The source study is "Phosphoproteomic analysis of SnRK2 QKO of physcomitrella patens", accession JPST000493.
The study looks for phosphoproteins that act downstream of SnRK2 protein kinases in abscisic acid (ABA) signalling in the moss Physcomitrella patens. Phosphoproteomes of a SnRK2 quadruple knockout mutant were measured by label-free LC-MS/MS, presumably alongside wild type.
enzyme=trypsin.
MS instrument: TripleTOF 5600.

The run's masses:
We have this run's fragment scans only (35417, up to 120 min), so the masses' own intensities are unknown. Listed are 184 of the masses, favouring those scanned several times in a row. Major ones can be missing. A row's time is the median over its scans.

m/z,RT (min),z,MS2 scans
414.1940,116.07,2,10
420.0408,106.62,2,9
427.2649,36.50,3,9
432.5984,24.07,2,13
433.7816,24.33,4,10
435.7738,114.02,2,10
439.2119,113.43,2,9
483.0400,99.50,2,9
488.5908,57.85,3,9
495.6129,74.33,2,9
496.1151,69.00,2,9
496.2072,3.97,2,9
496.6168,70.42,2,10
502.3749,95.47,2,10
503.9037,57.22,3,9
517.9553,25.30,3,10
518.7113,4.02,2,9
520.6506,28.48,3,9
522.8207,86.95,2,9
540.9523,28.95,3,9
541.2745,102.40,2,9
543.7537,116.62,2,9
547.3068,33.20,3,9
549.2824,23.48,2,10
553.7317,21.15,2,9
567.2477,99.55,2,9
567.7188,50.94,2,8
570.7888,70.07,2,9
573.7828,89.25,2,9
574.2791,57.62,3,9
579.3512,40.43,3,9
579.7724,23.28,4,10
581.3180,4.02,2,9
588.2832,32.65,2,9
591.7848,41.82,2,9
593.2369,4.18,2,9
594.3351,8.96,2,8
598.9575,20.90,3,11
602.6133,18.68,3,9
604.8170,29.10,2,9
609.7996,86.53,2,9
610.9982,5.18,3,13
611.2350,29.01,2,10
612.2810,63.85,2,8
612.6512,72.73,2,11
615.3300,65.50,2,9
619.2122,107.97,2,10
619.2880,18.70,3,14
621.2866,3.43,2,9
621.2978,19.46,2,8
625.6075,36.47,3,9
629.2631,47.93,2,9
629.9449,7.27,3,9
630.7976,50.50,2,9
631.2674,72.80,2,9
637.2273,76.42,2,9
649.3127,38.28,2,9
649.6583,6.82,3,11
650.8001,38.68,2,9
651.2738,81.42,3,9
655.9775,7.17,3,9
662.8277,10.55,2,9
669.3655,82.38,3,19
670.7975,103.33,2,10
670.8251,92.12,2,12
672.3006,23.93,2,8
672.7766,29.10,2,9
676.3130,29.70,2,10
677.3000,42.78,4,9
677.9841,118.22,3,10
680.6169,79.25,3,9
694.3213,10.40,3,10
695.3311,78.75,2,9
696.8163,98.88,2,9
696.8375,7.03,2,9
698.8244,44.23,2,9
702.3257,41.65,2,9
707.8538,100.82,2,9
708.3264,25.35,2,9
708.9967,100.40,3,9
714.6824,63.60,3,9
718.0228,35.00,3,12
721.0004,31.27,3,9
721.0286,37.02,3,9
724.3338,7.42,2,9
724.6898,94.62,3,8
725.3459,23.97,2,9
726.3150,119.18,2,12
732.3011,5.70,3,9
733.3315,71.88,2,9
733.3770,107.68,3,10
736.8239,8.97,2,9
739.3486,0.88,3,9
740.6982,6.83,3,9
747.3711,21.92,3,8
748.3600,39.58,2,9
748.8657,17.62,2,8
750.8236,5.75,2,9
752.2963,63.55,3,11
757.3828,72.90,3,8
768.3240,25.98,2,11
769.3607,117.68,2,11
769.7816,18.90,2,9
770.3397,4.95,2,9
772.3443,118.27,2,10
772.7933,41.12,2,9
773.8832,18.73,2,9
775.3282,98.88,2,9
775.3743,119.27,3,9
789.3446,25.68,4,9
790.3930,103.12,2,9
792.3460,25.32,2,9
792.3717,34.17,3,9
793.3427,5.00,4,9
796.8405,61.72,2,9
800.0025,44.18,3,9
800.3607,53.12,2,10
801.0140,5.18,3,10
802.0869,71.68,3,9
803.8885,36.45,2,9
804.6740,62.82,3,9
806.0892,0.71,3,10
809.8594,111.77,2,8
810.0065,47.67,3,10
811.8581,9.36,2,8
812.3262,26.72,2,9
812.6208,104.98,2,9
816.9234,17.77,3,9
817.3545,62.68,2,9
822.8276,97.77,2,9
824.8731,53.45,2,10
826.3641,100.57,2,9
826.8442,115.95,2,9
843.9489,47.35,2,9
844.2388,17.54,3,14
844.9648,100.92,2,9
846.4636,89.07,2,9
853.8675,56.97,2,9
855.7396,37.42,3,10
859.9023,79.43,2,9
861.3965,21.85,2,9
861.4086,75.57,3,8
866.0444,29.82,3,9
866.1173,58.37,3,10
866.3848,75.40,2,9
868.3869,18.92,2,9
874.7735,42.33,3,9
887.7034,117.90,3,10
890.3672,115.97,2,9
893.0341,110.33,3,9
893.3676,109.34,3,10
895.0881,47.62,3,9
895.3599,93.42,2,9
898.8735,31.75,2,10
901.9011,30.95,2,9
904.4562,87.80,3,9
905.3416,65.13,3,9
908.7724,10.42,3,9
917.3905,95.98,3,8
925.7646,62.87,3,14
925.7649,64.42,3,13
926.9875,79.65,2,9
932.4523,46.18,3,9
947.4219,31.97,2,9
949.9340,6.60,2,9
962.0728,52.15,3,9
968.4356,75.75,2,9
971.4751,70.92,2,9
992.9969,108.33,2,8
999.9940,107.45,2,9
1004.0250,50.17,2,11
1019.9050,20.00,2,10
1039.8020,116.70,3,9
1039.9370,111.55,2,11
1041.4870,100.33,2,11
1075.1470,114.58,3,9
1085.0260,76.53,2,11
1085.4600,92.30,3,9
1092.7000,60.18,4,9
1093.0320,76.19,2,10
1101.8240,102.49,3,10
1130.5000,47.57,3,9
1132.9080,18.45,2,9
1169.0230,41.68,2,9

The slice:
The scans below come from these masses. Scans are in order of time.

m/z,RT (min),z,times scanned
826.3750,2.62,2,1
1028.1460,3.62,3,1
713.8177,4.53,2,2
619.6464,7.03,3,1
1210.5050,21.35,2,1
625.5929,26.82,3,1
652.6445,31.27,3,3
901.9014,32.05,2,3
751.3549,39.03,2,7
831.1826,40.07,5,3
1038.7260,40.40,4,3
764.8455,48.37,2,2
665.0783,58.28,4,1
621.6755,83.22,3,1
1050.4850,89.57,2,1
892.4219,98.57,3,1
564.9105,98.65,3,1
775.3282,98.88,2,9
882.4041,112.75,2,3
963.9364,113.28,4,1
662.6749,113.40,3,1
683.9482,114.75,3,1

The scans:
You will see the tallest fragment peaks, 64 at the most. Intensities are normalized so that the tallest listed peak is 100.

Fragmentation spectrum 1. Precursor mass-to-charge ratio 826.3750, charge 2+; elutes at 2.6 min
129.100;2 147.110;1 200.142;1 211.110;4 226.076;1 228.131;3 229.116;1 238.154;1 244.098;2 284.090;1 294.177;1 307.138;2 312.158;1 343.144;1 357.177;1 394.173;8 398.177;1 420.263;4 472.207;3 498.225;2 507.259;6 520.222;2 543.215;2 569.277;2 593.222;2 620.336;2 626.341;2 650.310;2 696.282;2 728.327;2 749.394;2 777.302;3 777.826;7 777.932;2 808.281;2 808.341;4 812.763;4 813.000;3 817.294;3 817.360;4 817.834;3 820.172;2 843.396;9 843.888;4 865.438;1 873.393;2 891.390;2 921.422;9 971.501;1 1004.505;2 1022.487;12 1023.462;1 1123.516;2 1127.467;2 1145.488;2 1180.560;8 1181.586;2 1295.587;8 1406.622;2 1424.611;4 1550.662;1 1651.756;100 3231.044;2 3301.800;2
Match: LNEDGTTGDEILSC(cam)K
P(correct): 99%
Peaks accounted for:
y9	1022.487
y8	921.422
y3	394.173
y12	1295.587
y11	1180.560
y4	507.259
precursor-H2O^2+	817.360
b2-NH3	211.110
y13	1424.611
b2	228.131
b4	472.207
y10	1123.516
y5	620.336
b11-H2O	1127.467
b11	1145.488
y1-H2O	129.100
y2	307.138
y6	749.394
y13-H2O	1406.622
b3	357.177
y1	147.110
a2	200.142

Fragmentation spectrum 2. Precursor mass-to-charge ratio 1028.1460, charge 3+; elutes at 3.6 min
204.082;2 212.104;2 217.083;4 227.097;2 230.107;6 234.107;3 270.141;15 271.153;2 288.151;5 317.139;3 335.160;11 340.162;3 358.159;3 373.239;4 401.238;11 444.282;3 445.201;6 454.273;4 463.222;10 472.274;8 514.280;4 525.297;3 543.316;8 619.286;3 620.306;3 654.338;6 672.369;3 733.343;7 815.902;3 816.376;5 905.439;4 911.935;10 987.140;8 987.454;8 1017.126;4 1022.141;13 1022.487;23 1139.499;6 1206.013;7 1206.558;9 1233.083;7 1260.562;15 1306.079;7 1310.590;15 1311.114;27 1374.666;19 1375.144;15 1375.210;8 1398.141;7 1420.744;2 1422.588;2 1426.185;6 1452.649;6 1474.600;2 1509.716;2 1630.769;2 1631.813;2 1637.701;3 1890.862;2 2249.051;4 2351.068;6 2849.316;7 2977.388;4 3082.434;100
Match: SSLLAAEGEGEGHVDGQGKPEEATNGVQTQS
P(correct): 90%
Peaks accounted for:
precursor	3082.434
precursor-NH3^3+	1022.487
b28^2+	1374.666
y12	1260.562
b27^2+	1310.590
b3-H2O	270.141
precursor-H2O^3+	1022.141
y3	335.160
b4	401.238
y4	463.222
b19^2+	911.935
b5	472.274
b6	543.316
b29	2849.316
y26^2+	1306.079
y7	733.343
y28^2+	1398.141
y4-H2O	445.201
b7-H2O	654.338
b15	1452.649
y8-H2O	816.376
b3	288.151
y2-NH3	217.083
b5-H2O	454.273
y9	905.439
b23	2249.051
b30	2977.388
y2	234.107
a5	444.282
b6-H2O	525.297
b7	672.369
y16^2+	815.902
y16	1630.769

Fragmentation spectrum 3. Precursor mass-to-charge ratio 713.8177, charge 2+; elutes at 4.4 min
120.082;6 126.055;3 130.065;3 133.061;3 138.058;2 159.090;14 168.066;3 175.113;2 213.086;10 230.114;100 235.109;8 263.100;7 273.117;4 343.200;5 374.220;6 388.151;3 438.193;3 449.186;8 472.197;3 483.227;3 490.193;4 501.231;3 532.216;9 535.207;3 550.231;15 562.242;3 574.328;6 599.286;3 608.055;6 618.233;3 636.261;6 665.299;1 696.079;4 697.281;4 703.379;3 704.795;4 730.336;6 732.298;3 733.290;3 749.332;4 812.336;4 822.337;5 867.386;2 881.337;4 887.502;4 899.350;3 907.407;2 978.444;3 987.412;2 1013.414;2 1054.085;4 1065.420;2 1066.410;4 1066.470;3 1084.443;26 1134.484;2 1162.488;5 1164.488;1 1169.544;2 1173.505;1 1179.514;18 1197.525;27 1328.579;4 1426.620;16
Match: DFWTFDSNALPN
P(correct): 99%
Peaks accounted for:
y2	230.114
b10	1197.525
b9	1084.443
b10-H2O	1179.514
b4	550.231
imm W	159.090
y2-NH3	213.086
b4-H2O	532.216
a2	235.109
b3	449.186
b2	263.100
imm F	120.082
y7	730.336
y3	343.200
b9-H2O	1066.410
b6	812.336
b7-H2O	881.337
y9	978.444
y1	133.061
b7	899.350
b8	1013.414

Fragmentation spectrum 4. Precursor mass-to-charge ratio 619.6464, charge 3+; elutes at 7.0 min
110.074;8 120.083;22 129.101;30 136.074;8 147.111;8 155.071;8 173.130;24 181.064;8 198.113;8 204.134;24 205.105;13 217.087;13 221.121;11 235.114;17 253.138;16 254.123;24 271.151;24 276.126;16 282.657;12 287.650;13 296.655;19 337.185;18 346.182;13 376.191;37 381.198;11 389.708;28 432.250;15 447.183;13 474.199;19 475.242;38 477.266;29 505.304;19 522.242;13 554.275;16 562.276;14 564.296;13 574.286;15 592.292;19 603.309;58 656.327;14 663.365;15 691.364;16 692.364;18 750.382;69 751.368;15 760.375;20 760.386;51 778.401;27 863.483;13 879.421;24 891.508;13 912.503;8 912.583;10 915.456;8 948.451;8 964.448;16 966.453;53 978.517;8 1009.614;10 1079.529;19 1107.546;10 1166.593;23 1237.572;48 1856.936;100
Match: NRPHSVSISEFGAVGDGK
P(correct): 99%
Peaks accounted for:
precursor	1856.936
y8	750.382
y7	603.309
y10	966.453
b7-H2O	760.386
b11-NH3	1237.572
y5	475.242
y1-H2O	129.101
b7^2+	389.708
b7	778.401
y9	879.421
b2-NH3	254.123
y2	204.134
b2	271.151
imm F	120.083
b5^2+	296.655
b5	592.292
y11	1079.529
b6-H2O^2+	337.185
b10^2+	554.275
b4^2+	253.138
b6	691.364
a6	663.365
b5-H2O	574.286
b12^2+	656.327
b5-H2O^2+	287.650
b6^2+	346.182
a5	564.296
b10	1107.546
b9	978.517
y1	147.111
y10-H2O	948.451

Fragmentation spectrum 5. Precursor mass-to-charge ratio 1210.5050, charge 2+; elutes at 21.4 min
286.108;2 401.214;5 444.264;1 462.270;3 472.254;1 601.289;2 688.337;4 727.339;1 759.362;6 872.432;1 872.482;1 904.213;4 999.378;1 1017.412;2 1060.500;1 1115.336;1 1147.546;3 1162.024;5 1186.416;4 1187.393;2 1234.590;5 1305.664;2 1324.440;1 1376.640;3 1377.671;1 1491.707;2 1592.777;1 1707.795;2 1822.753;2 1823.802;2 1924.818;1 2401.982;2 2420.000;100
Match: TDS(ph)LTDDTDAASSSTLASEAPER
P(correct): 35%
Other contenders: T(ph)DSLTDDTDAASSSTLASEAPER 25%; TDSLT(ph)DDTDAASSSTLASEAPER 15%; TDSLTDDT(ph)DAASSSTLASEAPER 15%
The fragments leave the site open.
Fragments explained for the leading candidate:
precursor	2420.000
y7	759.362
y3	401.214
y12	1234.590
b11	1186.416
y6	688.337
y14	1376.640
y11	1147.546
y17	1707.795
b3-H3PO4	286.108
b10-H3PO4	1017.412
y5	601.289
y15	1491.707
y8	872.432
y4	472.254

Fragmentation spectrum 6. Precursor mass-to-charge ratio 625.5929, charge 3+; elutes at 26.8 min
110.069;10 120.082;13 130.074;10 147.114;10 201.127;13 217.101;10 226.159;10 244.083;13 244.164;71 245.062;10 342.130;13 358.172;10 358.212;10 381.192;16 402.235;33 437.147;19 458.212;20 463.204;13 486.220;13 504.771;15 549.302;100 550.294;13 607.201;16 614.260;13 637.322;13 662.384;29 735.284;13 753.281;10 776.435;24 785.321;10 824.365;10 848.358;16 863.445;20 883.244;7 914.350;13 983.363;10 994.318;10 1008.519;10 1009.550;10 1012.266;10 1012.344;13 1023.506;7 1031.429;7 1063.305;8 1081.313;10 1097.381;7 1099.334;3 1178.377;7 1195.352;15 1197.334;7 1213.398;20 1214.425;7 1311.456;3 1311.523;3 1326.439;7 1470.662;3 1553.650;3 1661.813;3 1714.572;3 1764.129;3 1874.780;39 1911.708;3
Match: GSGFHS(ph)DDESNIFSAPK
P(correct): 45%
Other contenders: GS(ph)GFHSDDESNIFSAPK 25%; GSGFHSDDES(ph)NIFSAPK 5%
The fragments leave the site open.
Fragments explained for the leading candidate:
y5	549.302
y2	244.164
y4	402.235
y6	662.384
y7	776.435
b11	1213.398
b11^2+	607.201
b11-H2O	1195.352
imm F	120.082
b10-H2O	1081.313
imm H	110.069
y1	147.114
b8	883.244
b12	1326.439
b10	1099.334

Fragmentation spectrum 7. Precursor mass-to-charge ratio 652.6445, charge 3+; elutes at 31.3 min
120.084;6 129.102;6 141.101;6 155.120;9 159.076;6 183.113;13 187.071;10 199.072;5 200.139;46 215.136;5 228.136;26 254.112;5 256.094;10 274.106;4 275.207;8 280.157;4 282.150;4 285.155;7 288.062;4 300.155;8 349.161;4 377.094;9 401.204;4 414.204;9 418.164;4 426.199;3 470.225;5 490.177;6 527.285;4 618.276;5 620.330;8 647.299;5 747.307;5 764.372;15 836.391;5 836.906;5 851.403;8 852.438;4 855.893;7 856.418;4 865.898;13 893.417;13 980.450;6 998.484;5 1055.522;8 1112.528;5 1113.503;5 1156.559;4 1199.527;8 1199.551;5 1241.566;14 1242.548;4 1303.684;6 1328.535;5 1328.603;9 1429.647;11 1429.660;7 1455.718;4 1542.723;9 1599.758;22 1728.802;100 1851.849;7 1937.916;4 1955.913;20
Match: NIGEITSGGFSPC(gsh)LKK
P(correct): 85%
Peaks accounted for:
y14	1728.802
a2	200.139
b2	228.136
precursor	1955.913
y9	1241.566
y5	893.417
y11	1429.647
int. GE	187.071
y12	1542.723
y10	1328.603
b4	414.204
int. IGE	300.155
y2	275.207
b3	285.155
y14-H2O^2+	855.893
y1-H2O	129.102
int. GE-CO	159.076
y6	980.450
y13^2+	836.391
int. GEIT	401.204
b5	527.285

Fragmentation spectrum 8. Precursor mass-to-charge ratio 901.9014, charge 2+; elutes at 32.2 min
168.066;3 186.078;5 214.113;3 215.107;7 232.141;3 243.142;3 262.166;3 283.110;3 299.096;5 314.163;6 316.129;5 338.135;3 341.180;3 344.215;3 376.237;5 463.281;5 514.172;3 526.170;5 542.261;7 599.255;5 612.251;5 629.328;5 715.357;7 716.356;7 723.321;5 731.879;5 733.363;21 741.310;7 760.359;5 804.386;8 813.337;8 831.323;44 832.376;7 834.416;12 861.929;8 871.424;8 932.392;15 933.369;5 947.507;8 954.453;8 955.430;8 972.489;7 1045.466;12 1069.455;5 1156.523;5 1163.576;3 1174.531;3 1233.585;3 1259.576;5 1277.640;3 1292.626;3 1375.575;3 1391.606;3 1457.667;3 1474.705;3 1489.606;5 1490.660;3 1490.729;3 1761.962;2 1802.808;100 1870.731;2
Match: DVVNNSELTPTS(ph)SFGR
P(correct): 40%
Other contenders: DVVNNSELTPTSS(ph)FGR 40%; DVVNNSELTPT(ph)SSFGR 15%
The fragments leave the site open.
Fragments explained for the leading candidate:
precursor	1802.808
y7-H3PO4	733.363
y8	932.392
y9	1045.466
y8-H3PO4	834.416
y7-H2O	813.337
b8	871.424
b9-H2O	954.453
b9-NH3	955.430
y9-H3PO4	947.507
b5	542.261
b7-NH3	741.310
int. NNS	316.129
b6-NH3	612.251
y10-H2O	1156.523
y13	1489.606
y2	232.141
y11-H3PO4	1163.576
y10	1174.531
y12	1375.575
y14-H3PO4	1490.729

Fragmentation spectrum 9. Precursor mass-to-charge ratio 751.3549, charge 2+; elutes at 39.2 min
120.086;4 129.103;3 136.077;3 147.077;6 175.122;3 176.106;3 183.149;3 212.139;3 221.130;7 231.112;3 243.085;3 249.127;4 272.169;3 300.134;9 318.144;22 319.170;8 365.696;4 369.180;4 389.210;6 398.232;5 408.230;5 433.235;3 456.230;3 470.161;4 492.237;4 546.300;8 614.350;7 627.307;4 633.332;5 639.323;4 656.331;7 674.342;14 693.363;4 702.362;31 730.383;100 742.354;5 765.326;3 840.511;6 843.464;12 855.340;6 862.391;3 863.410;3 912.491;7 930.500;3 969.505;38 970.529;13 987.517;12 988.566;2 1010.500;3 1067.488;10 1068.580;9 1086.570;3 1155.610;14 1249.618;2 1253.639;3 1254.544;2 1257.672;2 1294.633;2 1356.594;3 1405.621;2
Match: FTSVGS(ph)LPSGGLSGR
P(correct): 99%
Peaks accounted for:
y8	730.383
y11-H3PO4	969.505
precursor-H3PO4^2+	702.362
b3-H2O	318.144
b7-H3PO4	674.342
y13-H3PO4	1155.610
y9	843.464
y11	1067.488
y12-H3PO4	1068.580
y3	319.170
y6	546.300
y10-H3PO4	912.491
a2	221.130
y7	633.332
precursor-H2O^2+	742.354
b2	249.127
y8^2+	365.696
b5	492.237
y13^2+	627.307
b2-H2O	231.112
y1	175.122

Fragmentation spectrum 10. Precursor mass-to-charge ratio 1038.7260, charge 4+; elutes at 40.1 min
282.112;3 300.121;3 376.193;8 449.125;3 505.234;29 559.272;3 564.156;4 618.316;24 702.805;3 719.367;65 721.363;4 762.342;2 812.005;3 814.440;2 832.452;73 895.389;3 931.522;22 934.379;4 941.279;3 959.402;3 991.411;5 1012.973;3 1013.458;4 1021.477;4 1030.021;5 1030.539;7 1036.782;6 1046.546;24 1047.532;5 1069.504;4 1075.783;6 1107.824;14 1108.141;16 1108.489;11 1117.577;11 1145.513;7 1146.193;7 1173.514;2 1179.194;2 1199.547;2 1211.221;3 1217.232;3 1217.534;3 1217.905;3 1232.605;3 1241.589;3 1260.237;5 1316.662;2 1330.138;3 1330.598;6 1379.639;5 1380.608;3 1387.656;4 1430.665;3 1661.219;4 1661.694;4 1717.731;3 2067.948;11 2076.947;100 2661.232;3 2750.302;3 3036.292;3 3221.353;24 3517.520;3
Match: DTTQIHTHM(ox)C(cam)YSNFNDIIHSIIDM(ox)DADVITIENSR
P(correct): 90%
Peaks accounted for:
y7	832.452
y6	719.367
y4	505.234
b27	3221.353
y9	1046.546
y5	618.316
y8	931.522
y10	1117.577
y3	376.193
y12	1379.639
y13-CH4SO	1430.665
y11	1232.605
b3-H2O	300.121
b30-NH3	3517.520
y23	2661.232
b5	559.272
y7-H2O	814.440

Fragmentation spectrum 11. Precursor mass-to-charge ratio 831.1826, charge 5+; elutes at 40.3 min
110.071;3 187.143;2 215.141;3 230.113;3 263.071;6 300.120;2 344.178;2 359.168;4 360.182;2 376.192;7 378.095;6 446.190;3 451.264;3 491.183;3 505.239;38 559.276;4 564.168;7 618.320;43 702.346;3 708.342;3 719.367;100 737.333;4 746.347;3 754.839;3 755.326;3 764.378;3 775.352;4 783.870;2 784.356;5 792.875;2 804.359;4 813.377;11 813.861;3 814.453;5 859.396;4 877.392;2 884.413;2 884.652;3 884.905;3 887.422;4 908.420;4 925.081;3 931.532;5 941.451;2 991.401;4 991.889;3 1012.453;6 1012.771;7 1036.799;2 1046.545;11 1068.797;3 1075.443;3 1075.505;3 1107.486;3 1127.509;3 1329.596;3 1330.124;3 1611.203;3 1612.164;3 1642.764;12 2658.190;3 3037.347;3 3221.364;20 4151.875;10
Same neutral mass as scan 10, in a different charge state and at about the same time. Shared peaks include that scan's b5, b27, y3, y4, y5, y6, y8 and y9.
Match: DTTQIHTHM(ox)C(cam)YSNFNDIIHSIIDM(ox)DADVITIENSR
P(correct): 90%
Peaks accounted for:
y6	719.367
y5	618.320
y4	505.239
b27	3221.364
y9	1046.545
precursor	4151.875
y3	376.192
int. DM(ox)	263.071
b25^3+	1012.453
int. DM(ox)D	378.095
y8	931.532
y7-H2O	814.453
y3-NH3	359.168
b5	559.276
b16^2+	991.401
int. IT	215.141
b4	446.190
b28^3+	1107.486
b22	2658.190
int. TQ	230.113
int. IIHS	451.264
b23^3+	925.081
b27^2+	1611.203
int. IDM(ox)D	491.183
y6-NH3	702.346
imm H	110.071
b22^2+	1329.596
int. IT-CO	187.143
b3-H2O	300.120
y6^2+	360.182

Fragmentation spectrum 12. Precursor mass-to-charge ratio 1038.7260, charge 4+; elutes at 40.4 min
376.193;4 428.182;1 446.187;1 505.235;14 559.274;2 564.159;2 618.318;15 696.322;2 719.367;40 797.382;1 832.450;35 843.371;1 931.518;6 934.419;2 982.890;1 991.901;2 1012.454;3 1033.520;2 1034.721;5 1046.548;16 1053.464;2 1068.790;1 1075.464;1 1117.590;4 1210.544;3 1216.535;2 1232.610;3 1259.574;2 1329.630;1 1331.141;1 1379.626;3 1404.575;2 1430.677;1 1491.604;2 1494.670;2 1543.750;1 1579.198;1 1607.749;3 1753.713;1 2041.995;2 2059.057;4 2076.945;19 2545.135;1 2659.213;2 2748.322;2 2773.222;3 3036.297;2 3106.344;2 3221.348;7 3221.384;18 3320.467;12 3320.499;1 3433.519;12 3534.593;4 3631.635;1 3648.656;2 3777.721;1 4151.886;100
The same precursor as scan 10 and at about the same time. Shared peaks include that scan's y5, y6, y7, y8, y9, y10, y11 and y12.
Match: DTTQIHTHM(ox)C(cam)YSNFNDIIHSIIDM(ox)DADVITIENSR
P(correct): 99%
Peaks accounted for:
precursor	4151.886
y6	719.367
y7	832.450
y9	1046.548
y5	618.318
y4	505.235
b28	3320.467
b29	3433.519
b27	3221.348
y8	931.518
b30	3534.593
y10	1117.590
y3	376.193
y12	1379.626
y14	1607.749
b25^3+	1012.454
y11	1232.610
b23	2773.222
b26	3106.344
b8	934.419
b32^3+	1259.574
b12	1491.604
y13	1494.670
b6	696.322
b5	559.274
b11	1404.575
y24	2748.322
b20^2+	1216.535
y14-CH4SO	1543.750
b16-NH3^2+	982.890
b7	797.382
b21	2545.135
b4	446.187
y13-CH4SO	1430.677
y23^2+	1331.141
b4-H2O	428.182
b22^2+	1329.630

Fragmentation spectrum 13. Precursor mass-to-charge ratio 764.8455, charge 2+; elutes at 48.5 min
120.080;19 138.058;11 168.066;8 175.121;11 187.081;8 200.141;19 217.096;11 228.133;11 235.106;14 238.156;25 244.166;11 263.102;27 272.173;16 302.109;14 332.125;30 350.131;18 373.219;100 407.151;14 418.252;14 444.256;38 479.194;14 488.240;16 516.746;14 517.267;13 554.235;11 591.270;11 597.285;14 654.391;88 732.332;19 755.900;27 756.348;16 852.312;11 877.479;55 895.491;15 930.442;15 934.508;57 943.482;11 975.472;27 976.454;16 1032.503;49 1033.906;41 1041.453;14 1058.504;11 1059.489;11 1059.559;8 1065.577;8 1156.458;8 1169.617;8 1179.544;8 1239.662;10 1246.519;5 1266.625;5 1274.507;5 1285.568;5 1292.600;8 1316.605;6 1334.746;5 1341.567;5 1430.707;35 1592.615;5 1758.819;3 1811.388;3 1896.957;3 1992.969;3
Match: FDSFGPGS(ph)PLAPTR
P(correct): 99%
Peaks accounted for:
y3	373.219
y6	654.391
y10-H3PO4	934.508
y9-H3PO4	877.479
y10	1032.503
y4	444.256
b3-H2O	332.125
y9	975.472
b2	263.102
imm F	120.080
b3	350.131
y9^2+	488.240
b4-H2O	479.194
a2	235.106
y10^2+	516.746
b11-H3PO4	1058.504
y1	175.121
b5	554.235
b11	1156.458
y11	1179.544

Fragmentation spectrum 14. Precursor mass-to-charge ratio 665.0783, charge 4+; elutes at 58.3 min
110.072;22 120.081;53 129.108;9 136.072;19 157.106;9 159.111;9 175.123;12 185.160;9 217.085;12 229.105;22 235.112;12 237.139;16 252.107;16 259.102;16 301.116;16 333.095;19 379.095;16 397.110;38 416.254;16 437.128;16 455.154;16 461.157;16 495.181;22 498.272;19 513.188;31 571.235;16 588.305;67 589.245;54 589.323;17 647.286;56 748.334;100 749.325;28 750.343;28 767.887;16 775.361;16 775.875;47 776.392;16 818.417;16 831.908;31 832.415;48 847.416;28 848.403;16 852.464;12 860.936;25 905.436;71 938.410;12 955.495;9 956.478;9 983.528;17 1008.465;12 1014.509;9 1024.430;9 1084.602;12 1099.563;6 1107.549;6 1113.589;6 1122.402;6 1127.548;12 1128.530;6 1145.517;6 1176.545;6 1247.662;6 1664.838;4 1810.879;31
Match: IRQDVSQEGNHGLDIFVC(cam)GDQIR as its M+1 isotope
P(correct): 90%
Peaks accounted for:
y6	748.334
b16^2+	905.436
y5	588.305
imm F	120.081
b15^2+ M+1	832.415
b15^2+	831.908
y7	847.416
imm H	110.072
y22^3+	848.403
y3	416.254
b14^2+	775.361
b10	1127.548
y1-H2O	157.106
b8	956.478
y9	1107.549
b21-NH3^2+	1176.545

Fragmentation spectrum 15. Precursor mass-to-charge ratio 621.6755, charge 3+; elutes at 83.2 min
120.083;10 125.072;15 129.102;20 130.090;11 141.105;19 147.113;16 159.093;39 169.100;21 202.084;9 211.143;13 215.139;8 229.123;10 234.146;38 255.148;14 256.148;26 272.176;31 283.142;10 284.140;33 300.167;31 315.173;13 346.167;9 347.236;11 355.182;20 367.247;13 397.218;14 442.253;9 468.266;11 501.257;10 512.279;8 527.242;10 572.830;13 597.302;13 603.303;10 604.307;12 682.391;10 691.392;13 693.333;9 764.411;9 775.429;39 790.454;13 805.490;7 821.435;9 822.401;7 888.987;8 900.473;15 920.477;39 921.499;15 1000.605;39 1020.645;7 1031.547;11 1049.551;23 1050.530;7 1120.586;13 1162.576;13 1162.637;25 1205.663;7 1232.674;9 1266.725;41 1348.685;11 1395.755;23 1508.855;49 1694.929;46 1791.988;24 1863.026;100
Match: APWLEPLRGPNGLDLSK
P(correct): 99%
Peaks accounted for:
precursor	1863.026
y14	1508.855
y15	1694.929
y12	1266.725
imm W	159.093
y2	234.146
y16	1791.988
y13	1395.755
b2	169.100
b3	355.182
y1-H2O	129.102
a2	141.105
y1	147.113
y9	900.473
b5	597.302
int. PLR	367.247
y1-NH3	130.090
b4	468.266
y3	347.236

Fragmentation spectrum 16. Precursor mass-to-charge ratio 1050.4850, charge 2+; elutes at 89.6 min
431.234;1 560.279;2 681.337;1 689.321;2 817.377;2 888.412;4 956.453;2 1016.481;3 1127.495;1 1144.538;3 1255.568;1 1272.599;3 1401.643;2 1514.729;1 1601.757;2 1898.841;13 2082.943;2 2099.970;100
Match: GGAGGAQSLEQQQAQEEQQR
P(correct): 99%
Peaks accounted for:
precursor	2099.970
y7	888.412
y10	1272.599
y9	1144.538
y8	1016.481
y13	1601.757
y11	1401.643
y6	817.377
y5	689.321
b11	956.453
y4	560.279
y10-NH3	1255.568
y12	1514.729
y9-NH3	1127.495
y3	431.234
b9-H2O	681.337

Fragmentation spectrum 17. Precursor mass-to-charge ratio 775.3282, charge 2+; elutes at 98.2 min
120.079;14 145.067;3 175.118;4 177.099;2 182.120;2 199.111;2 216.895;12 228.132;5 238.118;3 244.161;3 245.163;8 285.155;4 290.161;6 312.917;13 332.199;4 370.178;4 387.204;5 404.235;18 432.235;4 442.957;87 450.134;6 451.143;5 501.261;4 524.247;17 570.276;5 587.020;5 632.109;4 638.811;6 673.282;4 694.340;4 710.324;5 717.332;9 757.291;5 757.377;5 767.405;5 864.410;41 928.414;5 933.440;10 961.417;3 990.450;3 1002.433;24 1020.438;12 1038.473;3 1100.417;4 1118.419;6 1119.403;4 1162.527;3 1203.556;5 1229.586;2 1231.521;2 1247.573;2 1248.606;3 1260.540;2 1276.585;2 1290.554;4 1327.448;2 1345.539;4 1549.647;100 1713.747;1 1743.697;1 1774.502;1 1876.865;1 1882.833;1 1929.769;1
Match: GFGGLSS(ph)PGWSFDR
P(correct): 55%
Other contenders: GFGGLS(ph)SPGWSFDR 45%
The fragments leave the site open.
Fragments explained for the leading candidate:
precursor	1549.647
y7	864.410
y4	524.247
imm F	120.079
y9-H3PO4	1020.438
y8-H3PO4	933.440
y9	1118.419
int. GGL	228.132
b10-H3PO4	928.414
y5	710.324
y1	175.118
y12^2+	673.282
y9-H2O	1100.417
y12	1345.539
b12-H3PO4	1162.527
a2	177.099
y10	1231.521
y12-H3PO4	1247.573

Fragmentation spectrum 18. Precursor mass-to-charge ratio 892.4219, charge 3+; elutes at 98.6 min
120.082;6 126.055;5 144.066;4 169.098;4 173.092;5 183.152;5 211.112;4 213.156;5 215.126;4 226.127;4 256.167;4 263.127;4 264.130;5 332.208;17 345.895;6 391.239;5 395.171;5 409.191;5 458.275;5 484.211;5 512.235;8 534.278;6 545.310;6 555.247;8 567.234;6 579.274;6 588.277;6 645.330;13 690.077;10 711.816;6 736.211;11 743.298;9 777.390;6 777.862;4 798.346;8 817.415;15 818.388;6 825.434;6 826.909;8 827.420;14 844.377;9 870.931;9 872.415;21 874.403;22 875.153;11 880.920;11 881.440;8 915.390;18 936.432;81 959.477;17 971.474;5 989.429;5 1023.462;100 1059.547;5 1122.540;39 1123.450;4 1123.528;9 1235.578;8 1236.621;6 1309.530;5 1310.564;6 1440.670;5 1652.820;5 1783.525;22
Match: GQS(ph)PPPVTAPGNGSLLVSPAMDLSM(ox)R
P(correct): 75%
Other contenders: GQS(ph)PPPVTAPGNGSLLVSPAM(ox)DLSMR 10%
The fragments leave the site open.
Fragments explained for the leading candidate:
y9	1023.462
y8	936.432
y10	1122.540
y17-NH3^2+	872.415
b9	915.390
b9-H3PO4	817.415
b7-H3PO4	645.330
y17^2+	880.920
b7	743.298
y9^2+	512.235
b14-NH3	1310.564
y4-CH4SO	458.275
b15	1440.670
int. TA	173.092
y3	409.191
b17	1652.820
int. AP	169.098

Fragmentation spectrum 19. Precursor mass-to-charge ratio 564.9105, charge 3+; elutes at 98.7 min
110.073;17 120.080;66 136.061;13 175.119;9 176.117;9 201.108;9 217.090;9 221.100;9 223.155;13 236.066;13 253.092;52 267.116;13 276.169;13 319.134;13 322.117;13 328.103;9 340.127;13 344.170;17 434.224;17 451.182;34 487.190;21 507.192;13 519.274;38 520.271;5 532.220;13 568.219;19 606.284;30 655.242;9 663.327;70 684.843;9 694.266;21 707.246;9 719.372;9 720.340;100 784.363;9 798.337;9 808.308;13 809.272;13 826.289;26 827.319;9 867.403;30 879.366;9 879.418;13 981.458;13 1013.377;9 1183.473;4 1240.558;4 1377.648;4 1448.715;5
Match: DHSGGNSGNFGGSGTWR
P(correct): 99%
Peaks accounted for:
y7	720.340
y6	663.327
imm F	120.080
b2	253.092
y4	519.274
y8	867.403
b10^2+	487.190
b8-H2O	694.266
b6	568.219
y2-NH3	344.170
imm H	110.073
b3-H2O	322.117
b3	340.127
b11-NH3^2+	507.192
b9-H2O	808.308
b9-NH3	809.272
y9	981.458
y1	175.119
b7	655.242
b11-NH3	1013.377

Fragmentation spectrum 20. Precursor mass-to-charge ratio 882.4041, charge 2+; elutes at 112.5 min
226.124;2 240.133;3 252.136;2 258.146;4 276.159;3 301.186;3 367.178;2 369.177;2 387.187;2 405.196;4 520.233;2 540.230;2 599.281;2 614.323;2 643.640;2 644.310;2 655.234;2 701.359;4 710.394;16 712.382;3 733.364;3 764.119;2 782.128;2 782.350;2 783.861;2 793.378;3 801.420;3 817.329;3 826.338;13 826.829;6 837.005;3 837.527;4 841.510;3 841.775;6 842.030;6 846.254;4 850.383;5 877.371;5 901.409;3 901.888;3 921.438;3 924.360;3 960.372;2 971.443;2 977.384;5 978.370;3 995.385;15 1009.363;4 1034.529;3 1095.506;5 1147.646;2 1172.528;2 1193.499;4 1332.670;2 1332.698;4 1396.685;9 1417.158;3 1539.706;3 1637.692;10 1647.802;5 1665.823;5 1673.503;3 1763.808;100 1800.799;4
Match: LSS(ph)PGAHLQIQM(ox)EEK
P(correct): 90%
Peaks accounted for:
precursor	1763.808
y12	1396.685
y3	405.196
y12-CH4SO	1332.698
y2-H2O	258.146
y8	1034.529
y2	276.159
y13-H3PO4^2+	733.364
y6	793.378
y7	921.438
y13^2+	782.350
b9	971.443
y3-H2O	387.187

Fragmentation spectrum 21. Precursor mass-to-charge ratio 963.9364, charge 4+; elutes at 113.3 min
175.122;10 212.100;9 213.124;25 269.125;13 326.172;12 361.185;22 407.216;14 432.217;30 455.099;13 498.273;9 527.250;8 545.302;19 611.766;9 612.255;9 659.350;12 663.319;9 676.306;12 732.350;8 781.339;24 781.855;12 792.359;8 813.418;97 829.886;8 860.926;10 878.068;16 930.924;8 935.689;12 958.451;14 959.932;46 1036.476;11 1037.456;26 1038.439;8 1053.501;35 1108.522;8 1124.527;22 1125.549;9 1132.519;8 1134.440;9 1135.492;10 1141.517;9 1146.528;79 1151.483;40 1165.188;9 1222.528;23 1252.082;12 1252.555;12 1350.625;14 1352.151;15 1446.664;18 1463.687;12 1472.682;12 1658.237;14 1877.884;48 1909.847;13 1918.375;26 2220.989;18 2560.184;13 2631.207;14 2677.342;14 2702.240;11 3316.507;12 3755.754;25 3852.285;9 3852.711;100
Match: VTSTHHEATGDDVITRPDSSNAPNGAANGS(ph)PGNLAADR
P(correct): 99%
Peaks accounted for:
precursor	3852.711
y8	813.418
b22^2+	1146.528
y11	1151.483
y11-H3PO4	1053.501
y4	432.217
y10	1037.456
y16^2+	781.339
y12	1222.528
y3	361.185
y12-H3PO4	1124.527
y5	545.302
y30-H3PO4^2+	1446.664
b21	2220.989
b26	2631.207
b29^3+	958.451
y8^2+	407.216
y27-NH3^2+	1350.625
b25	2560.184
int. PNG	269.125
y6	659.350
b14	1463.687
b24^2+	1252.082
b27	2702.240
b16^2+	860.926
y1	175.122
y12^2+	611.766
y11-NH3	1134.440
b6	663.319
b7	792.359
y11-H3PO4^2+	527.250
b14^2+	732.350

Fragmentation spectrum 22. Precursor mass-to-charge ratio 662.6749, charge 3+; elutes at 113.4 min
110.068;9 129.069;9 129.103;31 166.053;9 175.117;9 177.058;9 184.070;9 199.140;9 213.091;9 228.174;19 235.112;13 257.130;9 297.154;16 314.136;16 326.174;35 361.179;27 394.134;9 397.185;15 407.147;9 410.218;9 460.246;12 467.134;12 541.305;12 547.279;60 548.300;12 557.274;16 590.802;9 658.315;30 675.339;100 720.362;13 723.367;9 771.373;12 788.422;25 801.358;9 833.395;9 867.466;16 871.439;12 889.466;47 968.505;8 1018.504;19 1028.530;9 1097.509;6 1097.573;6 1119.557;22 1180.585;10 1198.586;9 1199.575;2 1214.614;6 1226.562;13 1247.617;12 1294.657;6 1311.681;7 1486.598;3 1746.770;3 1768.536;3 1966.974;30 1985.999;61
Match: KVPSEPTQTETLQSVGER
P(correct): 99%
Peaks accounted for:
y6	675.339
precursor	1985.999
y5	547.279
y8	889.466
y6-NH3	658.315
y3	361.179
y7	788.422
y10	1119.557
y9	1018.504
b2	228.174
b8	867.466
b13^2+	720.362
y4	460.246
b5	541.305
y11	1247.617
b11-H2O	1180.585
y1	175.117
b11-H2O^2+	590.802
y13^2+	723.367
b11	1198.586
b9	968.505
b12	1311.681
b12-NH3	1294.657

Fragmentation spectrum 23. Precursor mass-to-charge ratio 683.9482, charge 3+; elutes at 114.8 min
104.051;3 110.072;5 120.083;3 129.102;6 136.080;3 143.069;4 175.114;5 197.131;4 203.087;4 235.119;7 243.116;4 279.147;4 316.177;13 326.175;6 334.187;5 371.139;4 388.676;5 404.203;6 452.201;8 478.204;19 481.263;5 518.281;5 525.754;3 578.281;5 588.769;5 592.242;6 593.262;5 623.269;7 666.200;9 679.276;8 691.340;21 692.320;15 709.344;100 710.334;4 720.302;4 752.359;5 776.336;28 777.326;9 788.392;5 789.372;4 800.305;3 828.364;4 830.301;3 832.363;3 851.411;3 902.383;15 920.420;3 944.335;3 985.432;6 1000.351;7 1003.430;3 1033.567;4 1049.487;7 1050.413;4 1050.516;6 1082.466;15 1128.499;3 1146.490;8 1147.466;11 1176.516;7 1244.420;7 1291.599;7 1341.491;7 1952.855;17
Match: HPVFNGGPPM(ox)GS(ph)PSNGMDR
P(correct): 99%
Peaks accounted for:
b7	709.344
y7	776.336
b7-H2O	691.340
y4	478.204
y9-H3PO4	902.383
b7-NH3	692.320
b3-H2O	316.177
y6	679.276
b2	235.119
b12-H3PO4	1176.516
y11	1244.420
y9	1000.351
y12	1341.491
y5	592.242
b12-H3PO4^2+	588.769
imm H	110.072
b3	334.187
b4	481.263
b8-H2O	788.392
y7^2+	388.676
b5-NH3	578.281
b8-NH3	789.372
imm M	104.051
imm F	120.083
b10^2+	525.754

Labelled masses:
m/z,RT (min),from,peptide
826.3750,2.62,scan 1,LNEDGTTGDEILSC(cam)K
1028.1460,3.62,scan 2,SSLLAAEGEGEGHVDGQGKPEEATNGVQTQS
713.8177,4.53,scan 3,DFWTFDSNALPN
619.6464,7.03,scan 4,NRPHSVSISEFGAVGDGK
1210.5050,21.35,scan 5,TDS(ph)LTDDTDAASSSTLASEAPER (site uncertain)
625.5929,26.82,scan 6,GSGFHS(ph)DDESNIFSAPK (only a guess)
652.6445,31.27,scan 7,NIGEITSGGFSPC(gsh)LKK
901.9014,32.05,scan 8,DVVNNSELTPTS(ph)SFGR (site uncertain)
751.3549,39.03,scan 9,FTSVGS(ph)LPSGGLSGR
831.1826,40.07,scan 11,DTTQIHTHM(ox)C(cam)YSNFNDIIHSIIDM(ox)DADVITIENSR
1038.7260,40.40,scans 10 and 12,DTTQIHTHM(ox)C(cam)YSNFNDIIHSIIDM(ox)DADVITIENSR
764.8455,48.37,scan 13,FDSFGPGS(ph)PLAPTR
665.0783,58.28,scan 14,IRQDVSQEGNHGLDIFVC(cam)GDQIR as its M+1 isotope
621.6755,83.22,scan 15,APWLEPLRGPNGLDLSK
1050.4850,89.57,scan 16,GGAGGAQSLEQQQAQEEQQR
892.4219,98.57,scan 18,GQS(ph)PPPVTAPGNGSLLVSPAMDLSM(ox)R (site uncertain)
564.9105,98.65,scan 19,DHSGGNSGNFGGSGTWR
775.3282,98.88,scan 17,GFGGLSS(ph)PGWSFDR (site uncertain)
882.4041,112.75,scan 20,LSS(ph)PGAHLQIQM(ox)EEK
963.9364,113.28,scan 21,VTSTHHEATGDDVITRPDSSNAPNGAANGS(ph)PGNLAADR
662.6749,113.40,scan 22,KVPSEPTQTETLQSVGER
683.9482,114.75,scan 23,HPVFNGGPPM(ox)GS(ph)PSNGMDR